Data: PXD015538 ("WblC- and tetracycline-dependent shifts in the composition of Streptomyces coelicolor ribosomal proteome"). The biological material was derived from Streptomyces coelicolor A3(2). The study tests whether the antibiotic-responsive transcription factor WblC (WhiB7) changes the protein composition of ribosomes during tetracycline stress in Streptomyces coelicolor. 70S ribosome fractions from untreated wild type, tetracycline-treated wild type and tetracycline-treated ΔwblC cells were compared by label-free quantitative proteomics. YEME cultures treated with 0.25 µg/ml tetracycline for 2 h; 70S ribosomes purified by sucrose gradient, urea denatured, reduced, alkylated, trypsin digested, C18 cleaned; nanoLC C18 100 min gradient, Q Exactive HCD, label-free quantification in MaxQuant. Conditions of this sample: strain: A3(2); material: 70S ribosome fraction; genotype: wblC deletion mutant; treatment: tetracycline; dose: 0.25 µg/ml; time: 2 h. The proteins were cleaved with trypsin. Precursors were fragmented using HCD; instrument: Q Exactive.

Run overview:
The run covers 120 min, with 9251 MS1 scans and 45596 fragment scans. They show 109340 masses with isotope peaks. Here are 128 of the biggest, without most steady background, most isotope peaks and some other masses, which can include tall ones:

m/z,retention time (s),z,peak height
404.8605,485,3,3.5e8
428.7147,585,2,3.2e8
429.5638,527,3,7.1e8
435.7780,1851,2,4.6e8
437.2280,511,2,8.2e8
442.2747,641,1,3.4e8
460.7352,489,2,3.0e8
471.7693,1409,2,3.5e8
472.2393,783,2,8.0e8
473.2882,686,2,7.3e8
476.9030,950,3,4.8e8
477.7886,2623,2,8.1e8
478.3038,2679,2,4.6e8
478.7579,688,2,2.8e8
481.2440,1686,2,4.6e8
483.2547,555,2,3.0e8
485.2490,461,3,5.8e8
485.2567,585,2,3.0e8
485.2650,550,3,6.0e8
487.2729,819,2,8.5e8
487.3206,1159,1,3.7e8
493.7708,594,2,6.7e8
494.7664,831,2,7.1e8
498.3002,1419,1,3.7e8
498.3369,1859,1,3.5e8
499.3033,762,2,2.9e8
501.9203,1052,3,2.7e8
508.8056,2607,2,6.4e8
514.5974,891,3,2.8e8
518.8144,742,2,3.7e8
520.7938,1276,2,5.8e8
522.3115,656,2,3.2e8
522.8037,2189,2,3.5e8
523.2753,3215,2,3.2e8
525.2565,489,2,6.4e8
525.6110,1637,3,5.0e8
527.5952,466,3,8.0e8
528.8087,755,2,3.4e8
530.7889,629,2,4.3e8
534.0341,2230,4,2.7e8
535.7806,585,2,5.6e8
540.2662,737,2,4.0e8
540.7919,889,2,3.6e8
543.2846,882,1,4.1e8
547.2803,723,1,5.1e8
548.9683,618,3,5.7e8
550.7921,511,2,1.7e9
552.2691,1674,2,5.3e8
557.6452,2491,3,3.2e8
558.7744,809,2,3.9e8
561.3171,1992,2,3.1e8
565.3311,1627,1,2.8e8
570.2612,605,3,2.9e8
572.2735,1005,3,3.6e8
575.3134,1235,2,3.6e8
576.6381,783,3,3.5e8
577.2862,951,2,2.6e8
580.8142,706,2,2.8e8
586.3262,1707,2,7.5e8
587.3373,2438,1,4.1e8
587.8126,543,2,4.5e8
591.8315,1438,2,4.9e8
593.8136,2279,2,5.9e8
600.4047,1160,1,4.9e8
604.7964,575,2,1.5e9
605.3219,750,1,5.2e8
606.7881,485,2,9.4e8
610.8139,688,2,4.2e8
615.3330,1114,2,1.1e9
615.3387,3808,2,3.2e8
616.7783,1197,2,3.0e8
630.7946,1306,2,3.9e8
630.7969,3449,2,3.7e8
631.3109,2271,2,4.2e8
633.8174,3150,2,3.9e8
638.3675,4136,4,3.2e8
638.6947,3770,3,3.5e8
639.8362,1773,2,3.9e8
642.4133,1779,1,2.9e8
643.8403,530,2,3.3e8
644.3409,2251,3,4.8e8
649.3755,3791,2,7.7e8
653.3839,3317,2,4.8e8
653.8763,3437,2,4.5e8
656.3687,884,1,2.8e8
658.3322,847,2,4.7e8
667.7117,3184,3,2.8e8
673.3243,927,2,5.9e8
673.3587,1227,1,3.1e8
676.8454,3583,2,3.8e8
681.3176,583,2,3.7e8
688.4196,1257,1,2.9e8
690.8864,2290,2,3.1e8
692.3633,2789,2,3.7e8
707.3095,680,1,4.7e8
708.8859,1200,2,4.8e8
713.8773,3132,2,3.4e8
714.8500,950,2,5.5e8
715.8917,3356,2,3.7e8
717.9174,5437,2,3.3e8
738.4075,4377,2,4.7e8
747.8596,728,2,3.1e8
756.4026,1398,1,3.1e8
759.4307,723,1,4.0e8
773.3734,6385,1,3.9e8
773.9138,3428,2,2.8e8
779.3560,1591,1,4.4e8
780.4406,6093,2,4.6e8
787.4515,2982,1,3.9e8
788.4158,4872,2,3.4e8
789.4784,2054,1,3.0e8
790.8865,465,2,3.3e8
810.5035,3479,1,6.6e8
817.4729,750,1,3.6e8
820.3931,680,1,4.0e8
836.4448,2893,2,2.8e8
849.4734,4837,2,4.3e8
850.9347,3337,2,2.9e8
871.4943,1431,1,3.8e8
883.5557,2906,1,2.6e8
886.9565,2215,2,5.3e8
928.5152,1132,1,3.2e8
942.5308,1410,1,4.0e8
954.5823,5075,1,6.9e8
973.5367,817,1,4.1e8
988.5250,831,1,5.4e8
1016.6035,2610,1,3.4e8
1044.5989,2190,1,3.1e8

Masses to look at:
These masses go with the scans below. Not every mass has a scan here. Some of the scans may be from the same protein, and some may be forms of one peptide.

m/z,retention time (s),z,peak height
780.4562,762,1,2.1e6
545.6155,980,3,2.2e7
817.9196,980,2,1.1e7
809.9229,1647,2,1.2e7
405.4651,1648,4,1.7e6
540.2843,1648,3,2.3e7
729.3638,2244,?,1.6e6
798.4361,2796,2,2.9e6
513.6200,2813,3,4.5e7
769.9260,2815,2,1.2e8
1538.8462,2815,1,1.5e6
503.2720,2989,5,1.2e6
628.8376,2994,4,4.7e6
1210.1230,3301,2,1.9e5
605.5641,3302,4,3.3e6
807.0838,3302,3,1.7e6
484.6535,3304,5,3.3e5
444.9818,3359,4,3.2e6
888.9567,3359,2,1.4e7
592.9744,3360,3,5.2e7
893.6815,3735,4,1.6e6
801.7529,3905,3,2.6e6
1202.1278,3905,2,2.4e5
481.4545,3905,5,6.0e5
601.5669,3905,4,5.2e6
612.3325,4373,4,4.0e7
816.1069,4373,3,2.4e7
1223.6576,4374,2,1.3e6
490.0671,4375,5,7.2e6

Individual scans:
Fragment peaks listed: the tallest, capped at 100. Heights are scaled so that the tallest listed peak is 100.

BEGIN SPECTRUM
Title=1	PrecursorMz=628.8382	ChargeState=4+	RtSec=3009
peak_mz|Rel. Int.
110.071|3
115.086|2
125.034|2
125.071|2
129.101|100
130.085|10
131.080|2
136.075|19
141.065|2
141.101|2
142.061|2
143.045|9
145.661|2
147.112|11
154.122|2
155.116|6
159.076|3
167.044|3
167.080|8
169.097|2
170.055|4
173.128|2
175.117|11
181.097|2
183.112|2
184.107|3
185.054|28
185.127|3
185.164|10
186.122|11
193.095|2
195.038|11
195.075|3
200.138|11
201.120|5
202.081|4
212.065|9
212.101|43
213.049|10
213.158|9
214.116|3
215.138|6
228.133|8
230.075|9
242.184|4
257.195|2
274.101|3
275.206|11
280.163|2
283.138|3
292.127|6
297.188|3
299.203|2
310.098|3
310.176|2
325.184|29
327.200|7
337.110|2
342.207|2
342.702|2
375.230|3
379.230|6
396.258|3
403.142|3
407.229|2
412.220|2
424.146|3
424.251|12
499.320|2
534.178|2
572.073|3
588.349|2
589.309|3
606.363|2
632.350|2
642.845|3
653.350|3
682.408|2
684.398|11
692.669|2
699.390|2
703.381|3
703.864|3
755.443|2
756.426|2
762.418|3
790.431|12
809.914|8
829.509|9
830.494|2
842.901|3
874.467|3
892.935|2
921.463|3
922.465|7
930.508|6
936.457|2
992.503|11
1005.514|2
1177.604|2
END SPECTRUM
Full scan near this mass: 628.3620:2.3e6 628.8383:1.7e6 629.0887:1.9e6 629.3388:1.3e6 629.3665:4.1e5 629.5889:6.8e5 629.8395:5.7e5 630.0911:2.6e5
Peptide: DNPNLVIKGGVLDGKAMSADEIKK
Confidence: very likely
From: Large ribosomal subunit protein uL10 (rplJ, P41103)
Fragment ions:
y1-H2O: 129.101
y1-NH3: 130.085
y1: 147.112
a2: 202.081
b2-H2O: 212.065
b2-NH3: 213.049
b2: 230.075
y2-H2O: 257.195
y2: 275.206
b3-NH3: 310.098
b4-NH3: 424.146
y4-H2O: 499.320
y11 2+: 589.309
y5: 632.350
y6: 703.381
y7: 790.431
y16 2+: 809.914
y8: 921.463
y18 2+: 930.508
y9: 992.503
y11: 1177.604

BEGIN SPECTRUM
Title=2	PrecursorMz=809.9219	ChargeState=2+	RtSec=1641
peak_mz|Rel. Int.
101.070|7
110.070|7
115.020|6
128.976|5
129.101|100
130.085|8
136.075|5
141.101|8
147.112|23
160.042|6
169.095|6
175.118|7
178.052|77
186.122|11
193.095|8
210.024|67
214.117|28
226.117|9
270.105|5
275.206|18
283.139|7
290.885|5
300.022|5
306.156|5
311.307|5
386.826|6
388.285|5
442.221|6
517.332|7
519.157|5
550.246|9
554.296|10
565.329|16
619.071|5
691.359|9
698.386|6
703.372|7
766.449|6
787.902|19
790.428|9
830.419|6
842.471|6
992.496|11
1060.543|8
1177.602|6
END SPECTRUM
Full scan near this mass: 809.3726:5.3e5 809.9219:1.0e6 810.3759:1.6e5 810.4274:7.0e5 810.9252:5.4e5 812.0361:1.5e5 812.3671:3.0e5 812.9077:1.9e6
Against scan 1, this peptide measures about 893.49 Da lighter. Shared peaks include scan 1's y1, y2, y7, y9 and y11.
Peptide: GGVLDGKAMSADEIKK
Confidence: near certain
From: Large ribosomal subunit protein uL10 (rplJ, P41103)
Fragment ions:
y1-H2O: 129.101
y1-NH3: 130.085
y1: 147.112
a3: 186.122
b3: 214.117
y2: 275.206
y3: 388.285
b5: 442.221
y4: 517.332
b8: 698.386
y13 2+: 703.372
y7: 790.428
y9: 992.496
y11: 1177.602

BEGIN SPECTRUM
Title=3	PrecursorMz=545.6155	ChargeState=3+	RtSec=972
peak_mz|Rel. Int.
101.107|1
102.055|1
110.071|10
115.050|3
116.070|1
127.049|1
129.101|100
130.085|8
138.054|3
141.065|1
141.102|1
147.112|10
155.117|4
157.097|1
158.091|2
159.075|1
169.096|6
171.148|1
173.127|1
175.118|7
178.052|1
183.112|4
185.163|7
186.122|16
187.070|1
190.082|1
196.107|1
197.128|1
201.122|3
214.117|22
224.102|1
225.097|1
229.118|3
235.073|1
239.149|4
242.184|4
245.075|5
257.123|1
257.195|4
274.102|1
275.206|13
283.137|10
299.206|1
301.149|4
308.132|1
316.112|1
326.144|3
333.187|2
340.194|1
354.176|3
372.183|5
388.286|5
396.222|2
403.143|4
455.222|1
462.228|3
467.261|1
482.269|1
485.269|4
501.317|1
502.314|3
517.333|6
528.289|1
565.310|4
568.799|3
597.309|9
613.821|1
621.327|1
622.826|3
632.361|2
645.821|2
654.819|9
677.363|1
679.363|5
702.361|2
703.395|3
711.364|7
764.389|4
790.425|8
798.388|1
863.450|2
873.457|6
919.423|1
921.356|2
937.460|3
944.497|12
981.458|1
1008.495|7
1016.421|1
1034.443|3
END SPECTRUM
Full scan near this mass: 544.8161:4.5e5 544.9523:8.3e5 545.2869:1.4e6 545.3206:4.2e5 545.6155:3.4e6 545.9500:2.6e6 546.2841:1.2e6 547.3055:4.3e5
Compared with scan 2, the neutral mass is about 16.00 Da heavier. The peaks in common include that scan's b3, y1, y2, y3, y4 and y7. Moved by the same mass, divided by the ion's charge: that scan's y9 to 1008.495, y13 2+ to 711.364.
Peptide: GGVLDGKAM(ox)SADEIKK
Confidence: near certain
From: Large ribosomal subunit protein uL10 (rplJ, P41103)
Fragment ions:
immonium K: 101.107
immonium E: 102.055
b2: 115.050
y1-H2O: 129.101
y1-NH3: 130.085
y1: 147.112
a3: 186.122
b3-H2O: 196.107
b3: 214.117
y2-H2O: 257.195
internal-SAD: 274.102
y2: 275.206
internal-DGK: 301.149
internal-ADE: 316.112
internal-DGKA: 372.183
y3: 388.286
internal-SADE: 403.143
y4: 517.333
y11-CH4SO 2+: 565.310
y10 2+: 568.799
y11 2+: 597.309
y12-CH4SO 2+: 622.826
y5: 632.361
y12-H2O 2+: 645.821
y12 2+: 654.819
y13-CH4SO 2+: 679.363
y13-H2O 2+: 702.361
y6: 703.395
y13 2+: 711.364
y7: 790.425
y8-CH4SO: 873.457
y8: 937.460
y9-CH4SO: 944.497
y9: 1008.495

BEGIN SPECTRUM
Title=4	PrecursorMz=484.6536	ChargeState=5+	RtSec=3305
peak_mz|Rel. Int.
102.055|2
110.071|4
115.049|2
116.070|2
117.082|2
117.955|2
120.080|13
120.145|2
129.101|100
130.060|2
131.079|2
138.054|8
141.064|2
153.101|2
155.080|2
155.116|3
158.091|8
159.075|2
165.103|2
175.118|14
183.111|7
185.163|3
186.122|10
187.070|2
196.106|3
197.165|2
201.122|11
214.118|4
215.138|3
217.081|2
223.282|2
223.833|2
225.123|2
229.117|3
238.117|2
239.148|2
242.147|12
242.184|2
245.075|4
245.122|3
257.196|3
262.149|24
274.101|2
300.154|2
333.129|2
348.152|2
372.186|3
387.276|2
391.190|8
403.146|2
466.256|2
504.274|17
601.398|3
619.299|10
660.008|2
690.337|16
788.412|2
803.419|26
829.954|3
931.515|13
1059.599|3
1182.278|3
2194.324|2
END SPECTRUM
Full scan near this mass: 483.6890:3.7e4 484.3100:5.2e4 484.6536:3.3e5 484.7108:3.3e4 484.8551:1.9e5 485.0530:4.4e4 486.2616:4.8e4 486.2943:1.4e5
Compared with scan 3, this peptide measures about 784.41 Da heavier. The peaks in common include scan 3's b2 and b3. Shifted by that mass: that scan's y1 to 931.515 (y8 here), y2 to 1059.599 (y9 here).
Peptide: GGVLDGKAM(ox)SADEIKKLADLESR
Confidence: near certain
From: Large ribosomal subunit protein uL10 (rplJ, P41103)
Fragment ions:
immonium E: 102.055
b2: 115.049
y1-NH3: 158.091
y1: 175.118
a3: 186.122
b3-H2O: 196.106
b3: 214.118
y2-NH3: 245.122
y2: 262.149
internal-SAD: 274.101
internal-LAD: 300.154
internal-DGKA: 372.186
y3: 391.190
y8 2+: 466.256
y4: 504.274
y5: 619.299
y18 3+: 660.008
y6: 690.337
y7: 803.419
y8: 931.515
y9: 1059.599

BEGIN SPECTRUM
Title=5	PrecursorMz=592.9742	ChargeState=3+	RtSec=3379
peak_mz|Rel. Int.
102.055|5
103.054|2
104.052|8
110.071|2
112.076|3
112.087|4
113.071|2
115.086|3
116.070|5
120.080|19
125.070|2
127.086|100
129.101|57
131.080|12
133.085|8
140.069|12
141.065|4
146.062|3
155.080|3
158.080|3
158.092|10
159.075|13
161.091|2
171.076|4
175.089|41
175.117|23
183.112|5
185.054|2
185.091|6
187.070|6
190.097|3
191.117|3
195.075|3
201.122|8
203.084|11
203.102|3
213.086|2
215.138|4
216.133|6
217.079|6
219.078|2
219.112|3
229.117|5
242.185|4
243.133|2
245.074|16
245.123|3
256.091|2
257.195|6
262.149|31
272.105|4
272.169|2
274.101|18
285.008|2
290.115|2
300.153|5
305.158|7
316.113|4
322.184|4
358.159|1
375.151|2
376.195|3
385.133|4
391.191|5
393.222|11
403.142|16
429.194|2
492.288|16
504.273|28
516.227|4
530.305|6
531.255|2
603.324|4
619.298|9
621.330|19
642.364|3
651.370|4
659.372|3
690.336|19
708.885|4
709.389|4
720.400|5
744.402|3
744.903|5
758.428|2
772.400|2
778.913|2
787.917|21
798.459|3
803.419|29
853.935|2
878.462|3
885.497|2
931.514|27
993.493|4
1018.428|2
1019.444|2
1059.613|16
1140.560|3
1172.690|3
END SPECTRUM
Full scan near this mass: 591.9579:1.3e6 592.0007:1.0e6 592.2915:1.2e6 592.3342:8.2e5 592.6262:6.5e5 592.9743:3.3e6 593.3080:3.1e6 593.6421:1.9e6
Compared with scan 4, this peptide measures about 642.33 Da lighter. Recurring here: that scan's y2, y3, y4, y5, y6, y7, y8 and y9.
Peptide: AMSADEIKKLADLESR
Confidence: near certain
From: Large ribosomal subunit protein uL10 (rplJ, P41103)
Fragment ions:
immonium E: 102.055
immonium M: 104.052
immonium R-NH3: 112.087
y1-NH3: 158.092
a2: 175.089
y1: 175.117
b2: 203.084
y2-NH3: 245.123
internal-SAD-H2O: 256.091
y2: 262.149
b3-H2O: 272.105
internal-SAD: 274.101
b3: 290.115
internal-LAD: 300.153
internal-ADE: 316.113
internal-DEI: 358.159
y3: 391.191
internal-SADE: 403.142
internal-ADEI: 429.194
y4: 504.273
y9 2+: 530.305
y5: 619.298
y11-H2O 2+: 642.364
y11 2+: 651.370
y6: 690.336
y12 2+: 708.885
y12 2+ isotope: 709.389
y13 2+: 744.402
y13 2+ isotope: 744.903
y14-H2O 2+: 778.913
y14 2+: 787.917
y7: 803.419
y8: 931.514
y9: 1059.613
y10: 1172.690
Looks chimeric with: ETSTSKFDGTVEVAFR [z=3] - y2 322.184, y3 393.222, y4 492.288, y5 621.330, y6 720.400, y8 878.462, y9 993.493, y10 1140.560

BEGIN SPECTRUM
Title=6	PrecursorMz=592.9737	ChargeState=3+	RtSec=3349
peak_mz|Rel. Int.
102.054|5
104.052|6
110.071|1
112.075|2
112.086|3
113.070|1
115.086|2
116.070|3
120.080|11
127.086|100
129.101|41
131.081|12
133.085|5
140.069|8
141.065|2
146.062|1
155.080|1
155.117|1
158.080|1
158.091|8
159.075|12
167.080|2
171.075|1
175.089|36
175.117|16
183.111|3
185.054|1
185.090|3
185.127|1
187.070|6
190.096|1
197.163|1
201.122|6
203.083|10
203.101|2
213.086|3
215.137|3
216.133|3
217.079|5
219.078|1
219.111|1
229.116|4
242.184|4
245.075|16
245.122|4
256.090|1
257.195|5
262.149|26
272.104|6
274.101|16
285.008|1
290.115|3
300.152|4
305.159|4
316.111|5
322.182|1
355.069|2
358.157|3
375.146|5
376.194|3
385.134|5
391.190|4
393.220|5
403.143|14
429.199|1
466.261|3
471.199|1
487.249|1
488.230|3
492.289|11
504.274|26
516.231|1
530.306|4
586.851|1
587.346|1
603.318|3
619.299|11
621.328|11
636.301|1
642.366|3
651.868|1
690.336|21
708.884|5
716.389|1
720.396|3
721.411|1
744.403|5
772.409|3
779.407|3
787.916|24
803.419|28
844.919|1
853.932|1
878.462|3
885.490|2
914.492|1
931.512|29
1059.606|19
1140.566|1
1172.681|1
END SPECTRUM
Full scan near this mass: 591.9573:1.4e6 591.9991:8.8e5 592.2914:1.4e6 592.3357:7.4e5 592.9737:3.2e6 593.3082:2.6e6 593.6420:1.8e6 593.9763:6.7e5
The same precursor as scan 5. The peaks in common include that scan's y7, y8, y9, y9 2+, y10, y12 2+, y13 2+ and y14 2+.
Peptide: AMSADEIKKLADLESR
Confidence: near certain
From: Large ribosomal subunit protein uL10 (rplJ, P41103)
Fragment ions:
immonium E: 102.054
immonium M: 104.052
immonium R-NH3: 112.086
internal-SA-CO: 131.081
internal-SA-H2O: 141.065
y1-NH3: 158.091
internal-SA: 159.075
a2: 175.089
y1: 175.117
internal-LA: 185.127
internal-AD: 187.070
internal-DL-CO: 201.122
b2: 203.083
internal-ES: 217.079
internal-MS: 219.078
internal-DL: 229.116
internal-IK: 242.184
internal-DE: 245.075
y2-NH3: 245.122
internal-SAD-H2O: 256.090
internal-KK: 257.195
y2: 262.149
b3-H2O: 272.104
internal-SAD: 274.101
b3: 290.115
internal-LAD: 300.152
internal-ADE: 316.111
internal-DEI: 358.157
y3: 391.190
internal-SADE: 403.143
y8 2+: 466.261
y4-NH3: 487.249
y4: 504.274
y9 2+: 530.306
y10 2+: 586.851
y5: 619.299
y11-H2O 2+: 642.366
y6: 690.336
y12 2+: 708.884
y13 2+: 744.403
y14-NH3 2+: 779.407
y14 2+: 787.916
y7: 803.419
y15-NH3 2+: 844.919
y8-NH3: 914.492
y8: 931.512
y9: 1059.606
y10: 1172.681
Looks chimeric with: ETSTSKFDGTVEVAFR [z=3] - y2 322.182, y3 393.220, y4 492.289, y5 621.328, y6 720.396, y8 878.462, y10 1140.566

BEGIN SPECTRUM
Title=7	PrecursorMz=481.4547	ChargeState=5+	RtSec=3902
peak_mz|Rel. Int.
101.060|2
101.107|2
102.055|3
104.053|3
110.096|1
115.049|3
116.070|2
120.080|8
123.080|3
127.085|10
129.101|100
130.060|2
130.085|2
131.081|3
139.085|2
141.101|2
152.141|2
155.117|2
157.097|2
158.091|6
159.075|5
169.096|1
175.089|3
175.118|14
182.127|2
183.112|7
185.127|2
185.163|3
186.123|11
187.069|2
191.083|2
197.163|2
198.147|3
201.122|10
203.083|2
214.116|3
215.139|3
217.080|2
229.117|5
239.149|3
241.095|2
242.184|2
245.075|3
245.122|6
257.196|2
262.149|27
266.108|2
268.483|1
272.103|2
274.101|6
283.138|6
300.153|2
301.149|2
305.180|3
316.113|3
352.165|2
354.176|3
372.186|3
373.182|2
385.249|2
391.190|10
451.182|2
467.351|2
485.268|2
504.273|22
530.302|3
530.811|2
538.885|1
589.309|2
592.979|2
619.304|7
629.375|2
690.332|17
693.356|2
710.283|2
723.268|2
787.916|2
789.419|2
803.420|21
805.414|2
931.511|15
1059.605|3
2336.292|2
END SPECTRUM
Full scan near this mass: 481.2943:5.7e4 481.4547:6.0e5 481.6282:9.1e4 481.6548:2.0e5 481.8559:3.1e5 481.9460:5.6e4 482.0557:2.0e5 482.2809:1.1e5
Against scan 4, the neutral mass is about 15.99 Da lighter. Recurring here: that scan's y2, y3, y4, y5, y6, y7, y8 and y9.
Peptide: GGVLDGKAMSADEIKKLADLESR
Confidence: near certain
From: Large ribosomal subunit protein uL10 (rplJ, P41103)
Fragment ions:
immonium K: 101.107
immonium E: 102.055
immonium M: 104.053
b2: 115.049
y1-NH3: 158.091
y1: 175.118
a3: 186.123
b3: 214.116
y2-NH3: 245.122
y2: 262.149
internal-SAD: 274.101
internal-LAD: 300.153
y5-H2O 2+: 301.149
internal-ADE: 316.113
internal-DGKA: 372.186
y3-H2O: 373.182
y3: 391.190
y4: 504.273
y9 2+: 530.302
y16 3+: 592.979
y5: 619.304
y6: 690.332
y14 2+: 787.916
y7: 803.420
y8: 931.511
y9: 1059.605

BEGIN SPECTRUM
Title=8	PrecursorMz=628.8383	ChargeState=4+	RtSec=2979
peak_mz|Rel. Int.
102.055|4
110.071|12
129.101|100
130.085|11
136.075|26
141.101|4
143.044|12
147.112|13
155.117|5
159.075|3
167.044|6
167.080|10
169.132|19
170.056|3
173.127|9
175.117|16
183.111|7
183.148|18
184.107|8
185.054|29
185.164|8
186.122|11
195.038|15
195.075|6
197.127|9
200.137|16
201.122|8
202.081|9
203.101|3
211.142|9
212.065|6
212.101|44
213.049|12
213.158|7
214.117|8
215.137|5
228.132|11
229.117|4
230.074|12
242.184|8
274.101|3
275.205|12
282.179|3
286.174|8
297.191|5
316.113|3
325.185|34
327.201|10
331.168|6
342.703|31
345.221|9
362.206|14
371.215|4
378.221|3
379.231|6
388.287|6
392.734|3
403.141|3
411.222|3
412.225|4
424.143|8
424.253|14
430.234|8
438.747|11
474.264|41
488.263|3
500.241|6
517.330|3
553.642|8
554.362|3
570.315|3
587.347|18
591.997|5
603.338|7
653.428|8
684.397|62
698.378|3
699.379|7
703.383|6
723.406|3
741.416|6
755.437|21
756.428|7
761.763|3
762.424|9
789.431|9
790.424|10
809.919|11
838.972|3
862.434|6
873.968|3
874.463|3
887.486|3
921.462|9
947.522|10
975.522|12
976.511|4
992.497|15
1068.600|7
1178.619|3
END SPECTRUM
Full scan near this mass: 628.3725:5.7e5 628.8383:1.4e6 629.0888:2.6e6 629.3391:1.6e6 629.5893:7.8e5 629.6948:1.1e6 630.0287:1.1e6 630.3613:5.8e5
The same precursor as scan 1. Recurring here: that scan's b2, y1, y2, y6, y7, y8, y9 and y16 2+.
Peptide: DNPNLVIKGGVLDGKAMSADEIKK
Confidence: very likely
From: Large ribosomal subunit protein uL10 (rplJ, P41103)
Fragment ions:
immonium E: 102.055
y1-H2O: 129.101
y1-NH3: 130.085
y1: 147.112
a2: 202.081
b2-H2O: 212.065
b2-NH3: 213.049
b2: 230.074
y2: 275.205
y3: 388.287
b4-NH3: 424.143
b8-H2O 2+: 438.747
y4: 517.330
y6: 703.383
y22 3+: 761.763
y7: 790.424
y16 2+: 809.919
y17 2+: 873.968
y17 2+ isotope: 874.463
y8: 921.462
y9: 992.497

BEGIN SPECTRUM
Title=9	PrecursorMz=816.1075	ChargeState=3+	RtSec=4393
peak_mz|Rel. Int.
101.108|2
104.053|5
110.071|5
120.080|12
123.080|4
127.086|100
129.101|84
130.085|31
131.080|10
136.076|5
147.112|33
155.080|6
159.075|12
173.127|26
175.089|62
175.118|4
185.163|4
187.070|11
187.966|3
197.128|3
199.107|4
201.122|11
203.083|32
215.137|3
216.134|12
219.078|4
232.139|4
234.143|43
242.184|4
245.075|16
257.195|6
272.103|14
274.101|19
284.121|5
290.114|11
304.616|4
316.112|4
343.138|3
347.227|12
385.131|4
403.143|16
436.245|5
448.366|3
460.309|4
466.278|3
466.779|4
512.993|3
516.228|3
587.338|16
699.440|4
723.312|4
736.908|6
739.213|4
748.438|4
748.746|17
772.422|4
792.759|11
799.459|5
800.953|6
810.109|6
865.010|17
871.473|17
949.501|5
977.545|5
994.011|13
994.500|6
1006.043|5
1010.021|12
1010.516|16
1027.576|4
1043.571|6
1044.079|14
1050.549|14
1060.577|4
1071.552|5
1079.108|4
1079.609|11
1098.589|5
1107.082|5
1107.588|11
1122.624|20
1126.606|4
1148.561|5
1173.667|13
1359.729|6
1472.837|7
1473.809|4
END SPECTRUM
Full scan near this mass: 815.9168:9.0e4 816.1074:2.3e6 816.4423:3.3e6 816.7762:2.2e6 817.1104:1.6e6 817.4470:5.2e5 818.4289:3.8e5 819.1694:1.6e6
Relative to scan 5, the neutral mass is about 669.40 Da heavier. The peaks in common include scan 5's b2 and b3. Moved by the same mass, divided by the ion's charge: that scan's y3 to 1060.577 (y9 here), y4 to 1173.667 (y10 here), y6 to 1359.729 (y12 here), y7 to 1472.837 (y13 here), y9 2+ to 865.010 (y15 2+ here).
Peptide: AMSADEIKKLADLESREVLLSK
Confidence: near certain
From: Large ribosomal subunit protein uL10 (rplJ, P41103)
Fragment ions:
immonium K: 101.108
immonium M: 104.053
y1-H2O: 129.101
y1-NH3: 130.085
internal-SA-CO: 131.080
y1: 147.112
internal-SA: 159.075
internal-LS-CO: 173.127
a2: 175.089
internal-AD: 187.070
internal-LS: 201.122
b2: 203.083
y2-H2O: 216.134
internal-MS: 219.078
y2: 234.143
internal-IK: 242.184
internal-DE: 245.075
internal-KK: 257.195
b3-H2O: 272.103
internal-SAD: 274.101
b3: 290.114
internal-ADE: 316.112
b4-H2O: 343.138
y3: 347.227
internal-SADE: 403.143
y4: 460.309
y8 2+: 466.278
y10 2+: 587.338
y13 2+: 736.908
y20 3+: 748.746
y14 2+: 800.953
precursor-H2O 3+: 810.109
y15 2+: 865.010
y17-NH3 2+: 977.545
b18 2+: 994.011
y18 2+: 1043.571
y18 2+ isotope: 1044.079
b19 2+: 1050.549
y9: 1060.577
y19 2+: 1079.108
y19 2+ isotope: 1079.609
b20-NH3 2+: 1098.589
b20 2+: 1107.082
b20 2+ isotope: 1107.588
y20 2+: 1122.624
y10: 1173.667
y12: 1359.729
y13: 1472.837

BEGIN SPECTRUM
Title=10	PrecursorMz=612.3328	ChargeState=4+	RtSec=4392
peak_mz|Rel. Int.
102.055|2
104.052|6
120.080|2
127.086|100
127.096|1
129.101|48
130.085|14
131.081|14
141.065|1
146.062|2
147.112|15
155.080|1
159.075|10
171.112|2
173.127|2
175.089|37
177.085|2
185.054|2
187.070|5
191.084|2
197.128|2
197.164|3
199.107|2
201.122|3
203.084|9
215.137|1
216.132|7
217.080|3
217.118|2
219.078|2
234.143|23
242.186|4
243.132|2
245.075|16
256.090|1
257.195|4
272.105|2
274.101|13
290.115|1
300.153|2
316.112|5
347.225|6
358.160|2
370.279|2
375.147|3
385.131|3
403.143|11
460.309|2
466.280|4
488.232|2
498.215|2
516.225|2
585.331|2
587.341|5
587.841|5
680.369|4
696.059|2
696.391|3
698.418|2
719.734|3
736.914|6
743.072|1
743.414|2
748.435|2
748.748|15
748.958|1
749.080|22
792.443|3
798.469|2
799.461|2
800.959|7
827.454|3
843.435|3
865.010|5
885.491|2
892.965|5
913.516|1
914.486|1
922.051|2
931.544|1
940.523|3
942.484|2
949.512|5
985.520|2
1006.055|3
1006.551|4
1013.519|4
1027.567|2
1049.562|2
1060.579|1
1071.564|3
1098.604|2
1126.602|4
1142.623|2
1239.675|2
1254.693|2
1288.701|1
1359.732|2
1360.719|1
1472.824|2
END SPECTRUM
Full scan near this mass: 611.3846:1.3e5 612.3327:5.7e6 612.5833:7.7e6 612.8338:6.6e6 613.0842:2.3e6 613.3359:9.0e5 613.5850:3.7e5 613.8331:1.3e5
The same neutral mass as scan 9, in a different charge state and at about the same time. The peaks in common include that scan's y9, y10 2+, y12, y13, y13 2+, y14 2+, y15 2+ and y20 3+.
Peptide: AMSADEIKKLADLESREVLLSK
Confidence: near certain
From: Large ribosomal subunit protein uL10 (rplJ, P41103)
Fragment ions:
immonium E: 102.055
immonium M: 104.052
y1-H2O: 129.101
y1-NH3: 130.085
y1: 147.112
a2: 175.089
b2: 203.084
y2-H2O: 216.132
y2-NH3: 217.118
y2: 234.143
internal-SAD-H2O: 256.090
b3-H2O: 272.105
internal-SAD: 274.101
b3: 290.115
internal-LAD: 300.153
internal-ADE: 316.112
y3: 347.225
internal-DEI: 358.160
internal-IKK: 370.279
internal-SADE: 403.143
y4: 460.309
y8 2+: 466.280
y10 2+: 587.341
y10 2+ isotope: 587.841
y12 2+: 680.369
y18 3+: 696.059
y18 3+ isotope: 696.391
y19 3+: 719.734
y13 2+: 736.914
y20 3+: 748.748
y20 3+ isotope: 749.080
y14 2+: 800.959
y15 2+: 865.010
y8: 931.544
y9: 1060.579
y11: 1288.701
y12: 1359.732
y13: 1472.824

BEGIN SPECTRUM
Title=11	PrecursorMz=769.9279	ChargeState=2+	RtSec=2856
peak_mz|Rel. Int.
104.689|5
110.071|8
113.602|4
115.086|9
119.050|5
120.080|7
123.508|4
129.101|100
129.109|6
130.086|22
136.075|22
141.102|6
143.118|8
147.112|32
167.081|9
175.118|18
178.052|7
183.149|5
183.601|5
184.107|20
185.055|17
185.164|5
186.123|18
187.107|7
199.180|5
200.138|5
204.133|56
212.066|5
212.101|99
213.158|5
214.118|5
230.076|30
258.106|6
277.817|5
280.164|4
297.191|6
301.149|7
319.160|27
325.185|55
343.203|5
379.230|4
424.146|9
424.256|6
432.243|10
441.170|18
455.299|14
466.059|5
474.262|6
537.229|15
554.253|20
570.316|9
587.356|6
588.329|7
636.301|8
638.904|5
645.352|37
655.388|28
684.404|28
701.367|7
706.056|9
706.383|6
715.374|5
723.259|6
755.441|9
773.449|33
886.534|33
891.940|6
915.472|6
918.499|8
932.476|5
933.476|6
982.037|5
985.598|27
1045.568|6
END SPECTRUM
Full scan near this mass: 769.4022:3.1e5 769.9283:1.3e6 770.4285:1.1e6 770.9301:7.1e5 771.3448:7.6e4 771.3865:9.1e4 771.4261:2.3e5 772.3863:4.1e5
Peptide: DNPNLVIKGGVLDGK
Confidence: near certain
From: Large ribosomal subunit protein uL10 (rplJ, P41103)
Fragment ions:
y1-H2O: 129.101
y1-NH3: 130.086
y1: 147.112
internal-NP-CO: 184.107
internal-LV-CO: 185.164
y2-H2O: 186.123
y2-NH3: 187.107
y2: 204.133
b2-H2O: 212.066
internal-NP: 212.101
internal-LV: 213.158
internal-GGV: 214.118
b2: 230.076
y3-H2O: 301.149
y3: 319.160
internal-PNL: 325.185
b4-NH3: 424.146
internal-PNLV: 424.256
y4: 432.243
b4: 441.170
b5-NH3: 537.229
b5: 554.253
y6-H2O: 570.316
y6: 588.329
b6-NH3: 636.301
y7: 645.352
y13 2+: 655.388
y8-H2O: 755.441
y8: 773.449
y9: 886.534
y10: 985.598

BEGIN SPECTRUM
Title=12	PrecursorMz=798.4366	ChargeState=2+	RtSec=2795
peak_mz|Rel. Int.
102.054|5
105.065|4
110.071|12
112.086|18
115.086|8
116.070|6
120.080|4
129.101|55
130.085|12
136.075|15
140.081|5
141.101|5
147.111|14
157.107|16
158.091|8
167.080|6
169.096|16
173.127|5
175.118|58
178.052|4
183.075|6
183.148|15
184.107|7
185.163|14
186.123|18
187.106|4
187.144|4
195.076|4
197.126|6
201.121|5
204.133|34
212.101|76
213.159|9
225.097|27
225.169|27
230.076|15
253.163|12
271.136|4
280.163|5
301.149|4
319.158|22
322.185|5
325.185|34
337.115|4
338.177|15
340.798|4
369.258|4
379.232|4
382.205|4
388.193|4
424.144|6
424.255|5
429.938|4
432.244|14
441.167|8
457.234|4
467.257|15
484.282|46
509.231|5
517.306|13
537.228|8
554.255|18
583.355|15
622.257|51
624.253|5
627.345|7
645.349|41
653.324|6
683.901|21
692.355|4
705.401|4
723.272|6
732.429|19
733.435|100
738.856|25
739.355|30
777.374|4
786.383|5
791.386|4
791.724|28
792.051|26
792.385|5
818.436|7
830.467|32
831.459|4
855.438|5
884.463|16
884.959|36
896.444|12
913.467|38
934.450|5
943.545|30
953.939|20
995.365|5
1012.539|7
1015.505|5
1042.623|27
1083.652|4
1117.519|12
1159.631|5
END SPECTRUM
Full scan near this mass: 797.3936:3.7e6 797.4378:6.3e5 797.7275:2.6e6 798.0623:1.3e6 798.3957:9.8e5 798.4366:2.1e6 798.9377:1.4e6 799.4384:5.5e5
Compared with scan 11, this peptide measures about 57.02 Da heavier. Shared peaks include scan 11's b2, b4, b5, y1, y2, y3, y4 and y7. Moved by the same mass, divided by the ion's charge: scan 11's y8 to 830.467, y9 to 943.545, y10 to 1042.623, y13 2+ to 683.901.
Peptide: DNPNLVIK(cam)GGVLDGK
Confidence: likely
From: Large ribosomal subunit protein uL10 (rplJ, P41103), if the peptide is right
Fragment ions:
y1-H2O: 129.101
y1-NH3: 130.085
y1: 147.111
y2-H2O: 186.123
y2-NH3: 187.106
y2: 204.133
b2: 230.076
y3-H2O: 301.149
y3: 319.158
internal-PNL: 325.185
b4-NH3: 424.144
internal-PNLV: 424.255
y4: 432.244
b4: 441.167
b8-H2O 2+: 467.257
b5-NH3: 537.228
b5: 554.255
y7-H2O: 627.345
y7: 645.349
b6: 653.324
y13 2+: 683.901
y8: 830.467
y9: 943.545
y10: 1042.623

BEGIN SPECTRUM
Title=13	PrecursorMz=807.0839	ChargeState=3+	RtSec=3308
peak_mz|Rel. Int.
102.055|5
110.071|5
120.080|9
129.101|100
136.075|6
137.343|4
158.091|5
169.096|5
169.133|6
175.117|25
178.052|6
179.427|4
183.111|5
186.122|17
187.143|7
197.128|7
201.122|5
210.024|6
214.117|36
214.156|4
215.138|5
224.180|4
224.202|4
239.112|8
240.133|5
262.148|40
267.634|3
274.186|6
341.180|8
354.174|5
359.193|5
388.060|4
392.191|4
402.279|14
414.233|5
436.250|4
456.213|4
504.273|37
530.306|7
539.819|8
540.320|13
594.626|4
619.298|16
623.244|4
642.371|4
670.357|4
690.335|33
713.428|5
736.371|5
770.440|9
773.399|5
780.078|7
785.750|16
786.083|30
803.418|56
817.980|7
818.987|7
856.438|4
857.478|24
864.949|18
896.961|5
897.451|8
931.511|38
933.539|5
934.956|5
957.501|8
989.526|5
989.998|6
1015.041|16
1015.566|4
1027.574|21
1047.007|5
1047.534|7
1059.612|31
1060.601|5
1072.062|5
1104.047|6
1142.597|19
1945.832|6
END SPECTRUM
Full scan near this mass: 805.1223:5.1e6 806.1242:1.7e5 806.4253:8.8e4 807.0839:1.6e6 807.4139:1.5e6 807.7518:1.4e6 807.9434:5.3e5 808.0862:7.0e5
Same neutral mass as scan 4, in a different charge state and at about the same time. The peaks in common include scan 4's y1, y2, y4, y5, y6, y7, y8 and y9.
Peptide: GGVLDGKAM(ox)SADEIKKLADLESR
Confidence: near certain
From: Large ribosomal subunit protein uL10 (rplJ, P41103)
Fragment ions:
immonium E: 102.055
y1-NH3: 158.091
y1: 175.117
a3: 186.122
b3: 214.117
y2: 262.148
b8-NH3 2+: 341.180
internal-LDGK: 414.233
y4: 504.273
y9 2+: 530.306
y5: 619.298
y11-H2O 2+: 642.371
y6: 690.335
precursor-CH4SO 3+: 785.750
precursor-CH4SO 3+ isotope: 786.083
y7: 803.418
b17-H2O 2+: 856.438
y16-CH4SO 2+: 864.949
y16 2+: 896.961
y8: 931.511
y9: 1059.612

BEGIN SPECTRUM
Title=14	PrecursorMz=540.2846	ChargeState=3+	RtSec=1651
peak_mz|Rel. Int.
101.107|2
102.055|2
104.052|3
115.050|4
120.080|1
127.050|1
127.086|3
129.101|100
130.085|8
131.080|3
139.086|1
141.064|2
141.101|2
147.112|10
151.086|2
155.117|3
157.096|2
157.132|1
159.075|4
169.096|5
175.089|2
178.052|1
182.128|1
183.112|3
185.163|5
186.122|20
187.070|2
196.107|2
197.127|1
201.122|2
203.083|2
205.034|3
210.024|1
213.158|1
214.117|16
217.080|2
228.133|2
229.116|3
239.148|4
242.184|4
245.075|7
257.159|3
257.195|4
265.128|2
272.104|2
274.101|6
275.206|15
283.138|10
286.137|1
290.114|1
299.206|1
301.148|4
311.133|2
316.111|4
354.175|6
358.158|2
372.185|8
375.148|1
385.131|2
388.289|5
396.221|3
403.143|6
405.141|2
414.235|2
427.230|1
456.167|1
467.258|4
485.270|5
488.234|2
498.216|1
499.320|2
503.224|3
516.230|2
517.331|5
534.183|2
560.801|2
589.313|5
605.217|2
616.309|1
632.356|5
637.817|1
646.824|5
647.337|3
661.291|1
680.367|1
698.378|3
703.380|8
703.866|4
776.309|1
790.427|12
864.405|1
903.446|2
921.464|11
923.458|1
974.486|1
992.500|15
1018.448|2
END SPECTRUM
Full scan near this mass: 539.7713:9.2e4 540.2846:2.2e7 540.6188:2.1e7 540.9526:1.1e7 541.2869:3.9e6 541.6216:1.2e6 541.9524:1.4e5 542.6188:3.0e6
The same neutral mass as scan 2, at another charge and at about the same time. The peaks in common include scan 2's b3, b8, y1, y2, y3, y4, y7 and y9.
Peptide: GGVLDGKAMSADEIKK
Confidence: near certain
From: Large ribosomal subunit protein uL10 (rplJ, P41103)
Fragment ions:
immonium K: 101.107
immonium E: 102.055
immonium M: 104.052
b2: 115.050
y1-H2O: 129.101
y1-NH3: 130.085
y1: 147.112
a3: 186.122
b3-H2O: 196.107
b3: 214.117
internal-GKA: 257.159
y2-H2O: 257.195
internal-AMS-H2O: 272.104
internal-SAD: 274.101
y2: 275.206
internal-LDG: 286.137
internal-AMS: 290.114
internal-DGK: 301.148
internal-ADE: 316.111
internal-DEI: 358.158
internal-DGKA: 372.185
y3: 388.289
internal-SADE: 403.143
internal-MSAD: 405.141
internal-LDGK: 414.235
y4-H2O: 499.320
y4: 517.331
y10 2+: 560.801
y11 2+: 589.313
y5: 632.356
y12-H2O 2+: 637.817
y12 2+: 646.824
b8-H2O: 680.367
b8: 698.378
y7: 790.427
y8-H2O: 903.446
y8: 921.464
y9-H2O: 974.486
y9: 992.500

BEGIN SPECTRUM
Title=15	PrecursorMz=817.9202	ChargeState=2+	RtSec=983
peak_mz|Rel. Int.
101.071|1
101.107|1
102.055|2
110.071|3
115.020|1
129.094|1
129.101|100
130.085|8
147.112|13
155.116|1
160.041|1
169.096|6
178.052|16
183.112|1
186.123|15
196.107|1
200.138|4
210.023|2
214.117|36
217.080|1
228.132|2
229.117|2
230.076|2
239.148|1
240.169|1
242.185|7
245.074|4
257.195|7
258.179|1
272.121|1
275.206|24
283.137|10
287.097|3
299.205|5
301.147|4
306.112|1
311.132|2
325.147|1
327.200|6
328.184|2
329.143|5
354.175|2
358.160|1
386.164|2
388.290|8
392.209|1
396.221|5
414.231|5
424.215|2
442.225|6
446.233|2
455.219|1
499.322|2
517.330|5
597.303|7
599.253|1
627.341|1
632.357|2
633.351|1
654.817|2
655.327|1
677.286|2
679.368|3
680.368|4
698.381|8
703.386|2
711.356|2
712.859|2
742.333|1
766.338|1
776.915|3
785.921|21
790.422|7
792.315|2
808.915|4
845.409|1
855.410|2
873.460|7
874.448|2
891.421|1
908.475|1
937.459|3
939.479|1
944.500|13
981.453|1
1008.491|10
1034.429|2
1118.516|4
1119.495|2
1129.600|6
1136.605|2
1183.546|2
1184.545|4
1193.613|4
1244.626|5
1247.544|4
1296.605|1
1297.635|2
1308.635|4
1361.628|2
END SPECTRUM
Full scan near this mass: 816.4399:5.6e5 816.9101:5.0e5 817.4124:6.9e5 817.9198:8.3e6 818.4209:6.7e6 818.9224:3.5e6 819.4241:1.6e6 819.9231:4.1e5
Same neutral mass as scan 3, in a different charge state and at about the same time. The peaks in common include scan 3's y5, y6, y7, y8, y9, y11 2+, y12 2+ and y13 2+.
Peptide: GGVLDGKAM(ox)SADEIKK
Confidence: near certain
From: Large ribosomal subunit protein uL10 (rplJ, P41103)
Fragment ions:
immonium K: 101.107
immonium E: 102.055
y1-H2O: 129.101
y1-NH3: 130.085
y1: 147.112
a3: 186.123
b3-H2O: 196.107
b3: 214.117
y2-H2O: 257.195
y2-NH3: 258.179
y2: 275.206
a4: 299.205
internal-DGK: 301.147
b4: 327.200
internal-VLD: 328.184
internal-DEI: 358.160
y3: 388.290
a5: 414.231
b5-H2O: 424.215
b5: 442.225
y4-H2O: 499.322
y4: 517.330
y11 2+: 597.303
b7: 627.341
y5: 632.357
y12 2+: 654.817
y13-CH4SO 2+: 679.368
b8-H2O: 680.368
b8: 698.381
y6: 703.386
y13 2+: 711.356
precursor-CH4SO 2+: 785.921
y7: 790.422
precursor-H2O 2+: 808.915
b9: 845.409
y8-CH4SO: 873.460
y8: 937.459
b11-CH4SO: 939.479
y9-CH4SO: 944.500
y9: 1008.491
b12: 1118.516
y10: 1136.605
b13-CH4SO: 1183.546
y11: 1193.613
b13: 1247.544
y12: 1308.635

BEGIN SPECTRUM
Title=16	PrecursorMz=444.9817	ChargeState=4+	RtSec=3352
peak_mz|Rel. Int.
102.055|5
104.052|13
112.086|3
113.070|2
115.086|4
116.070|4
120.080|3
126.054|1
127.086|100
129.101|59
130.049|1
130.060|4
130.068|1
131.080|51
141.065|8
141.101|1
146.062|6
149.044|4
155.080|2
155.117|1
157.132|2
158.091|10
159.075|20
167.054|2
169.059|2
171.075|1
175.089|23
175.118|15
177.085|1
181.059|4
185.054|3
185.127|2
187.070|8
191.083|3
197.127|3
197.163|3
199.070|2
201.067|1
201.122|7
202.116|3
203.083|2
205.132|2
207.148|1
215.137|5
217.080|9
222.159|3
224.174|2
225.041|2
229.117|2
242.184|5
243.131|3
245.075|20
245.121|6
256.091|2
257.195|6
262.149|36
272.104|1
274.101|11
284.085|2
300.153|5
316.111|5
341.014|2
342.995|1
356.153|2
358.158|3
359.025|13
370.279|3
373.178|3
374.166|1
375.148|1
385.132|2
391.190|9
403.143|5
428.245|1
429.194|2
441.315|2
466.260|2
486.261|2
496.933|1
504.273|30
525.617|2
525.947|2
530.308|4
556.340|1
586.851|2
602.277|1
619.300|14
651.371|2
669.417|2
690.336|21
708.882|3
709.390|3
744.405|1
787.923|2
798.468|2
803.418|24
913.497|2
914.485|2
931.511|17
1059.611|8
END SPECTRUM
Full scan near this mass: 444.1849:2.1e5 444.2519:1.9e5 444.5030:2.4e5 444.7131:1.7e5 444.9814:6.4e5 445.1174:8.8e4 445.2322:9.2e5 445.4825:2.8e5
The same neutral mass as scan 6, at another charge and at about the same time. Shared peaks include that scan's y8, y8 2+, y9, y9 2+, y10 2+, y12 2+, y13 2+ and y14 2+.
Peptide: AMSADEIKKLADLESR
Confidence: near certain
From: Large ribosomal subunit protein uL10 (rplJ, P41103)
Fragment ions:
immonium E: 102.055
immonium M: 104.052
immonium R-NH3: 112.086
y1-NH3: 158.091
a2: 175.089
y1: 175.118
b2: 203.083
y2-NH3: 245.121
internal-SAD-H2O: 256.091
y2: 262.149
b3-H2O: 272.104
internal-SAD: 274.101
internal-LAD: 300.153
internal-ADE: 316.111
internal-DEI: 358.158
internal-IKK: 370.279
y3-H2O: 373.178
y3-NH3: 374.166
y3: 391.190
internal-SADE: 403.143
internal-KLAD: 428.245
internal-ADEI: 429.194
internal-KKLA: 441.315
y8 2+: 466.260
y4-H2O: 486.261
y4: 504.273
y14 3+: 525.617
y14 3+ isotope: 525.947
y9 2+: 530.308
y10 2+: 586.851
y5-NH3: 602.277
y5: 619.300
y11 2+: 651.371
y6: 690.336
y12 2+: 708.882
y12 2+ isotope: 709.390
y13 2+: 744.405
y14 2+: 787.923
y7: 803.418
y8-H2O: 913.497
y8-NH3: 914.485
y8: 931.511
y9: 1059.611

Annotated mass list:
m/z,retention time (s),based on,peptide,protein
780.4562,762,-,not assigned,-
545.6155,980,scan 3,GGVLDGKAM(ox)SADEIKK,rplJ
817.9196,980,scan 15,GGVLDGKAM(ox)SADEIKK,rplJ
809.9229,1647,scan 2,GGVLDGKAMSADEIKK,rplJ
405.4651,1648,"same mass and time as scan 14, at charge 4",GGVLDGKAMSADEIKK,rplJ
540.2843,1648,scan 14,GGVLDGKAMSADEIKK,rplJ
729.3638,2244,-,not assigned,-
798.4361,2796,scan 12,DNPNLVIK(cam)GGVLDGK (uncertain),"rplJ, if the peptide is right"
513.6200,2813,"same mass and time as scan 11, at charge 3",DNPNLVIKGGVLDGK,rplJ
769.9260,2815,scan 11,DNPNLVIKGGVLDGK,rplJ
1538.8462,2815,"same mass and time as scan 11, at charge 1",DNPNLVIKGGVLDGK,rplJ
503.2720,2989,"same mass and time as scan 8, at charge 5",DNPNLVIKGGVLDGKAMSADEIKK,rplJ
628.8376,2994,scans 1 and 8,DNPNLVIKGGVLDGKAMSADEIKK,rplJ
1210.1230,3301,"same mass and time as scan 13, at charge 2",GGVLDGKAM(ox)SADEIKKLADLESR,rplJ
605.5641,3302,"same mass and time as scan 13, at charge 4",GGVLDGKAM(ox)SADEIKKLADLESR,rplJ
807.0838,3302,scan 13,GGVLDGKAM(ox)SADEIKKLADLESR,rplJ
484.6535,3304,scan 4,GGVLDGKAM(ox)SADEIKKLADLESR,rplJ
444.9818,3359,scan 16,AMSADEIKKLADLESR,rplJ
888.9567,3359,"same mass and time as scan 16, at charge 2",AMSADEIKKLADLESR,rplJ
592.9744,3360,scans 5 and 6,AMSADEIKKLADLESR,rplJ
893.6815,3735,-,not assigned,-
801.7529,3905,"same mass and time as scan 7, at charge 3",GGVLDGKAMSADEIKKLADLESR,rplJ
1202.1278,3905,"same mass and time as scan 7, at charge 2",GGVLDGKAMSADEIKKLADLESR,rplJ
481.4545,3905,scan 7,GGVLDGKAMSADEIKKLADLESR,rplJ
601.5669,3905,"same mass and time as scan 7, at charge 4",GGVLDGKAMSADEIKKLADLESR,rplJ
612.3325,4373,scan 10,AMSADEIKKLADLESREVLLSK,rplJ
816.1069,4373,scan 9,AMSADEIKKLADLESREVLLSK,rplJ
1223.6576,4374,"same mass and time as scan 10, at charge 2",AMSADEIKKLADLESREVLLSK,rplJ
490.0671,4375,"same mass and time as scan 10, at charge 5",AMSADEIKKLADLESREVLLSK,rplJ

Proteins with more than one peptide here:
- Scans 1, 2, 3, 4, 5, 6, 7, 8, 9, 10, 11, 13, 14, 15 and 16: 6 peptides of Large ribosomal subunit protein uL10 (rplJ, P41103). These scans cover residues 99-135 of its 176 residues. Scan 12 may belong here too.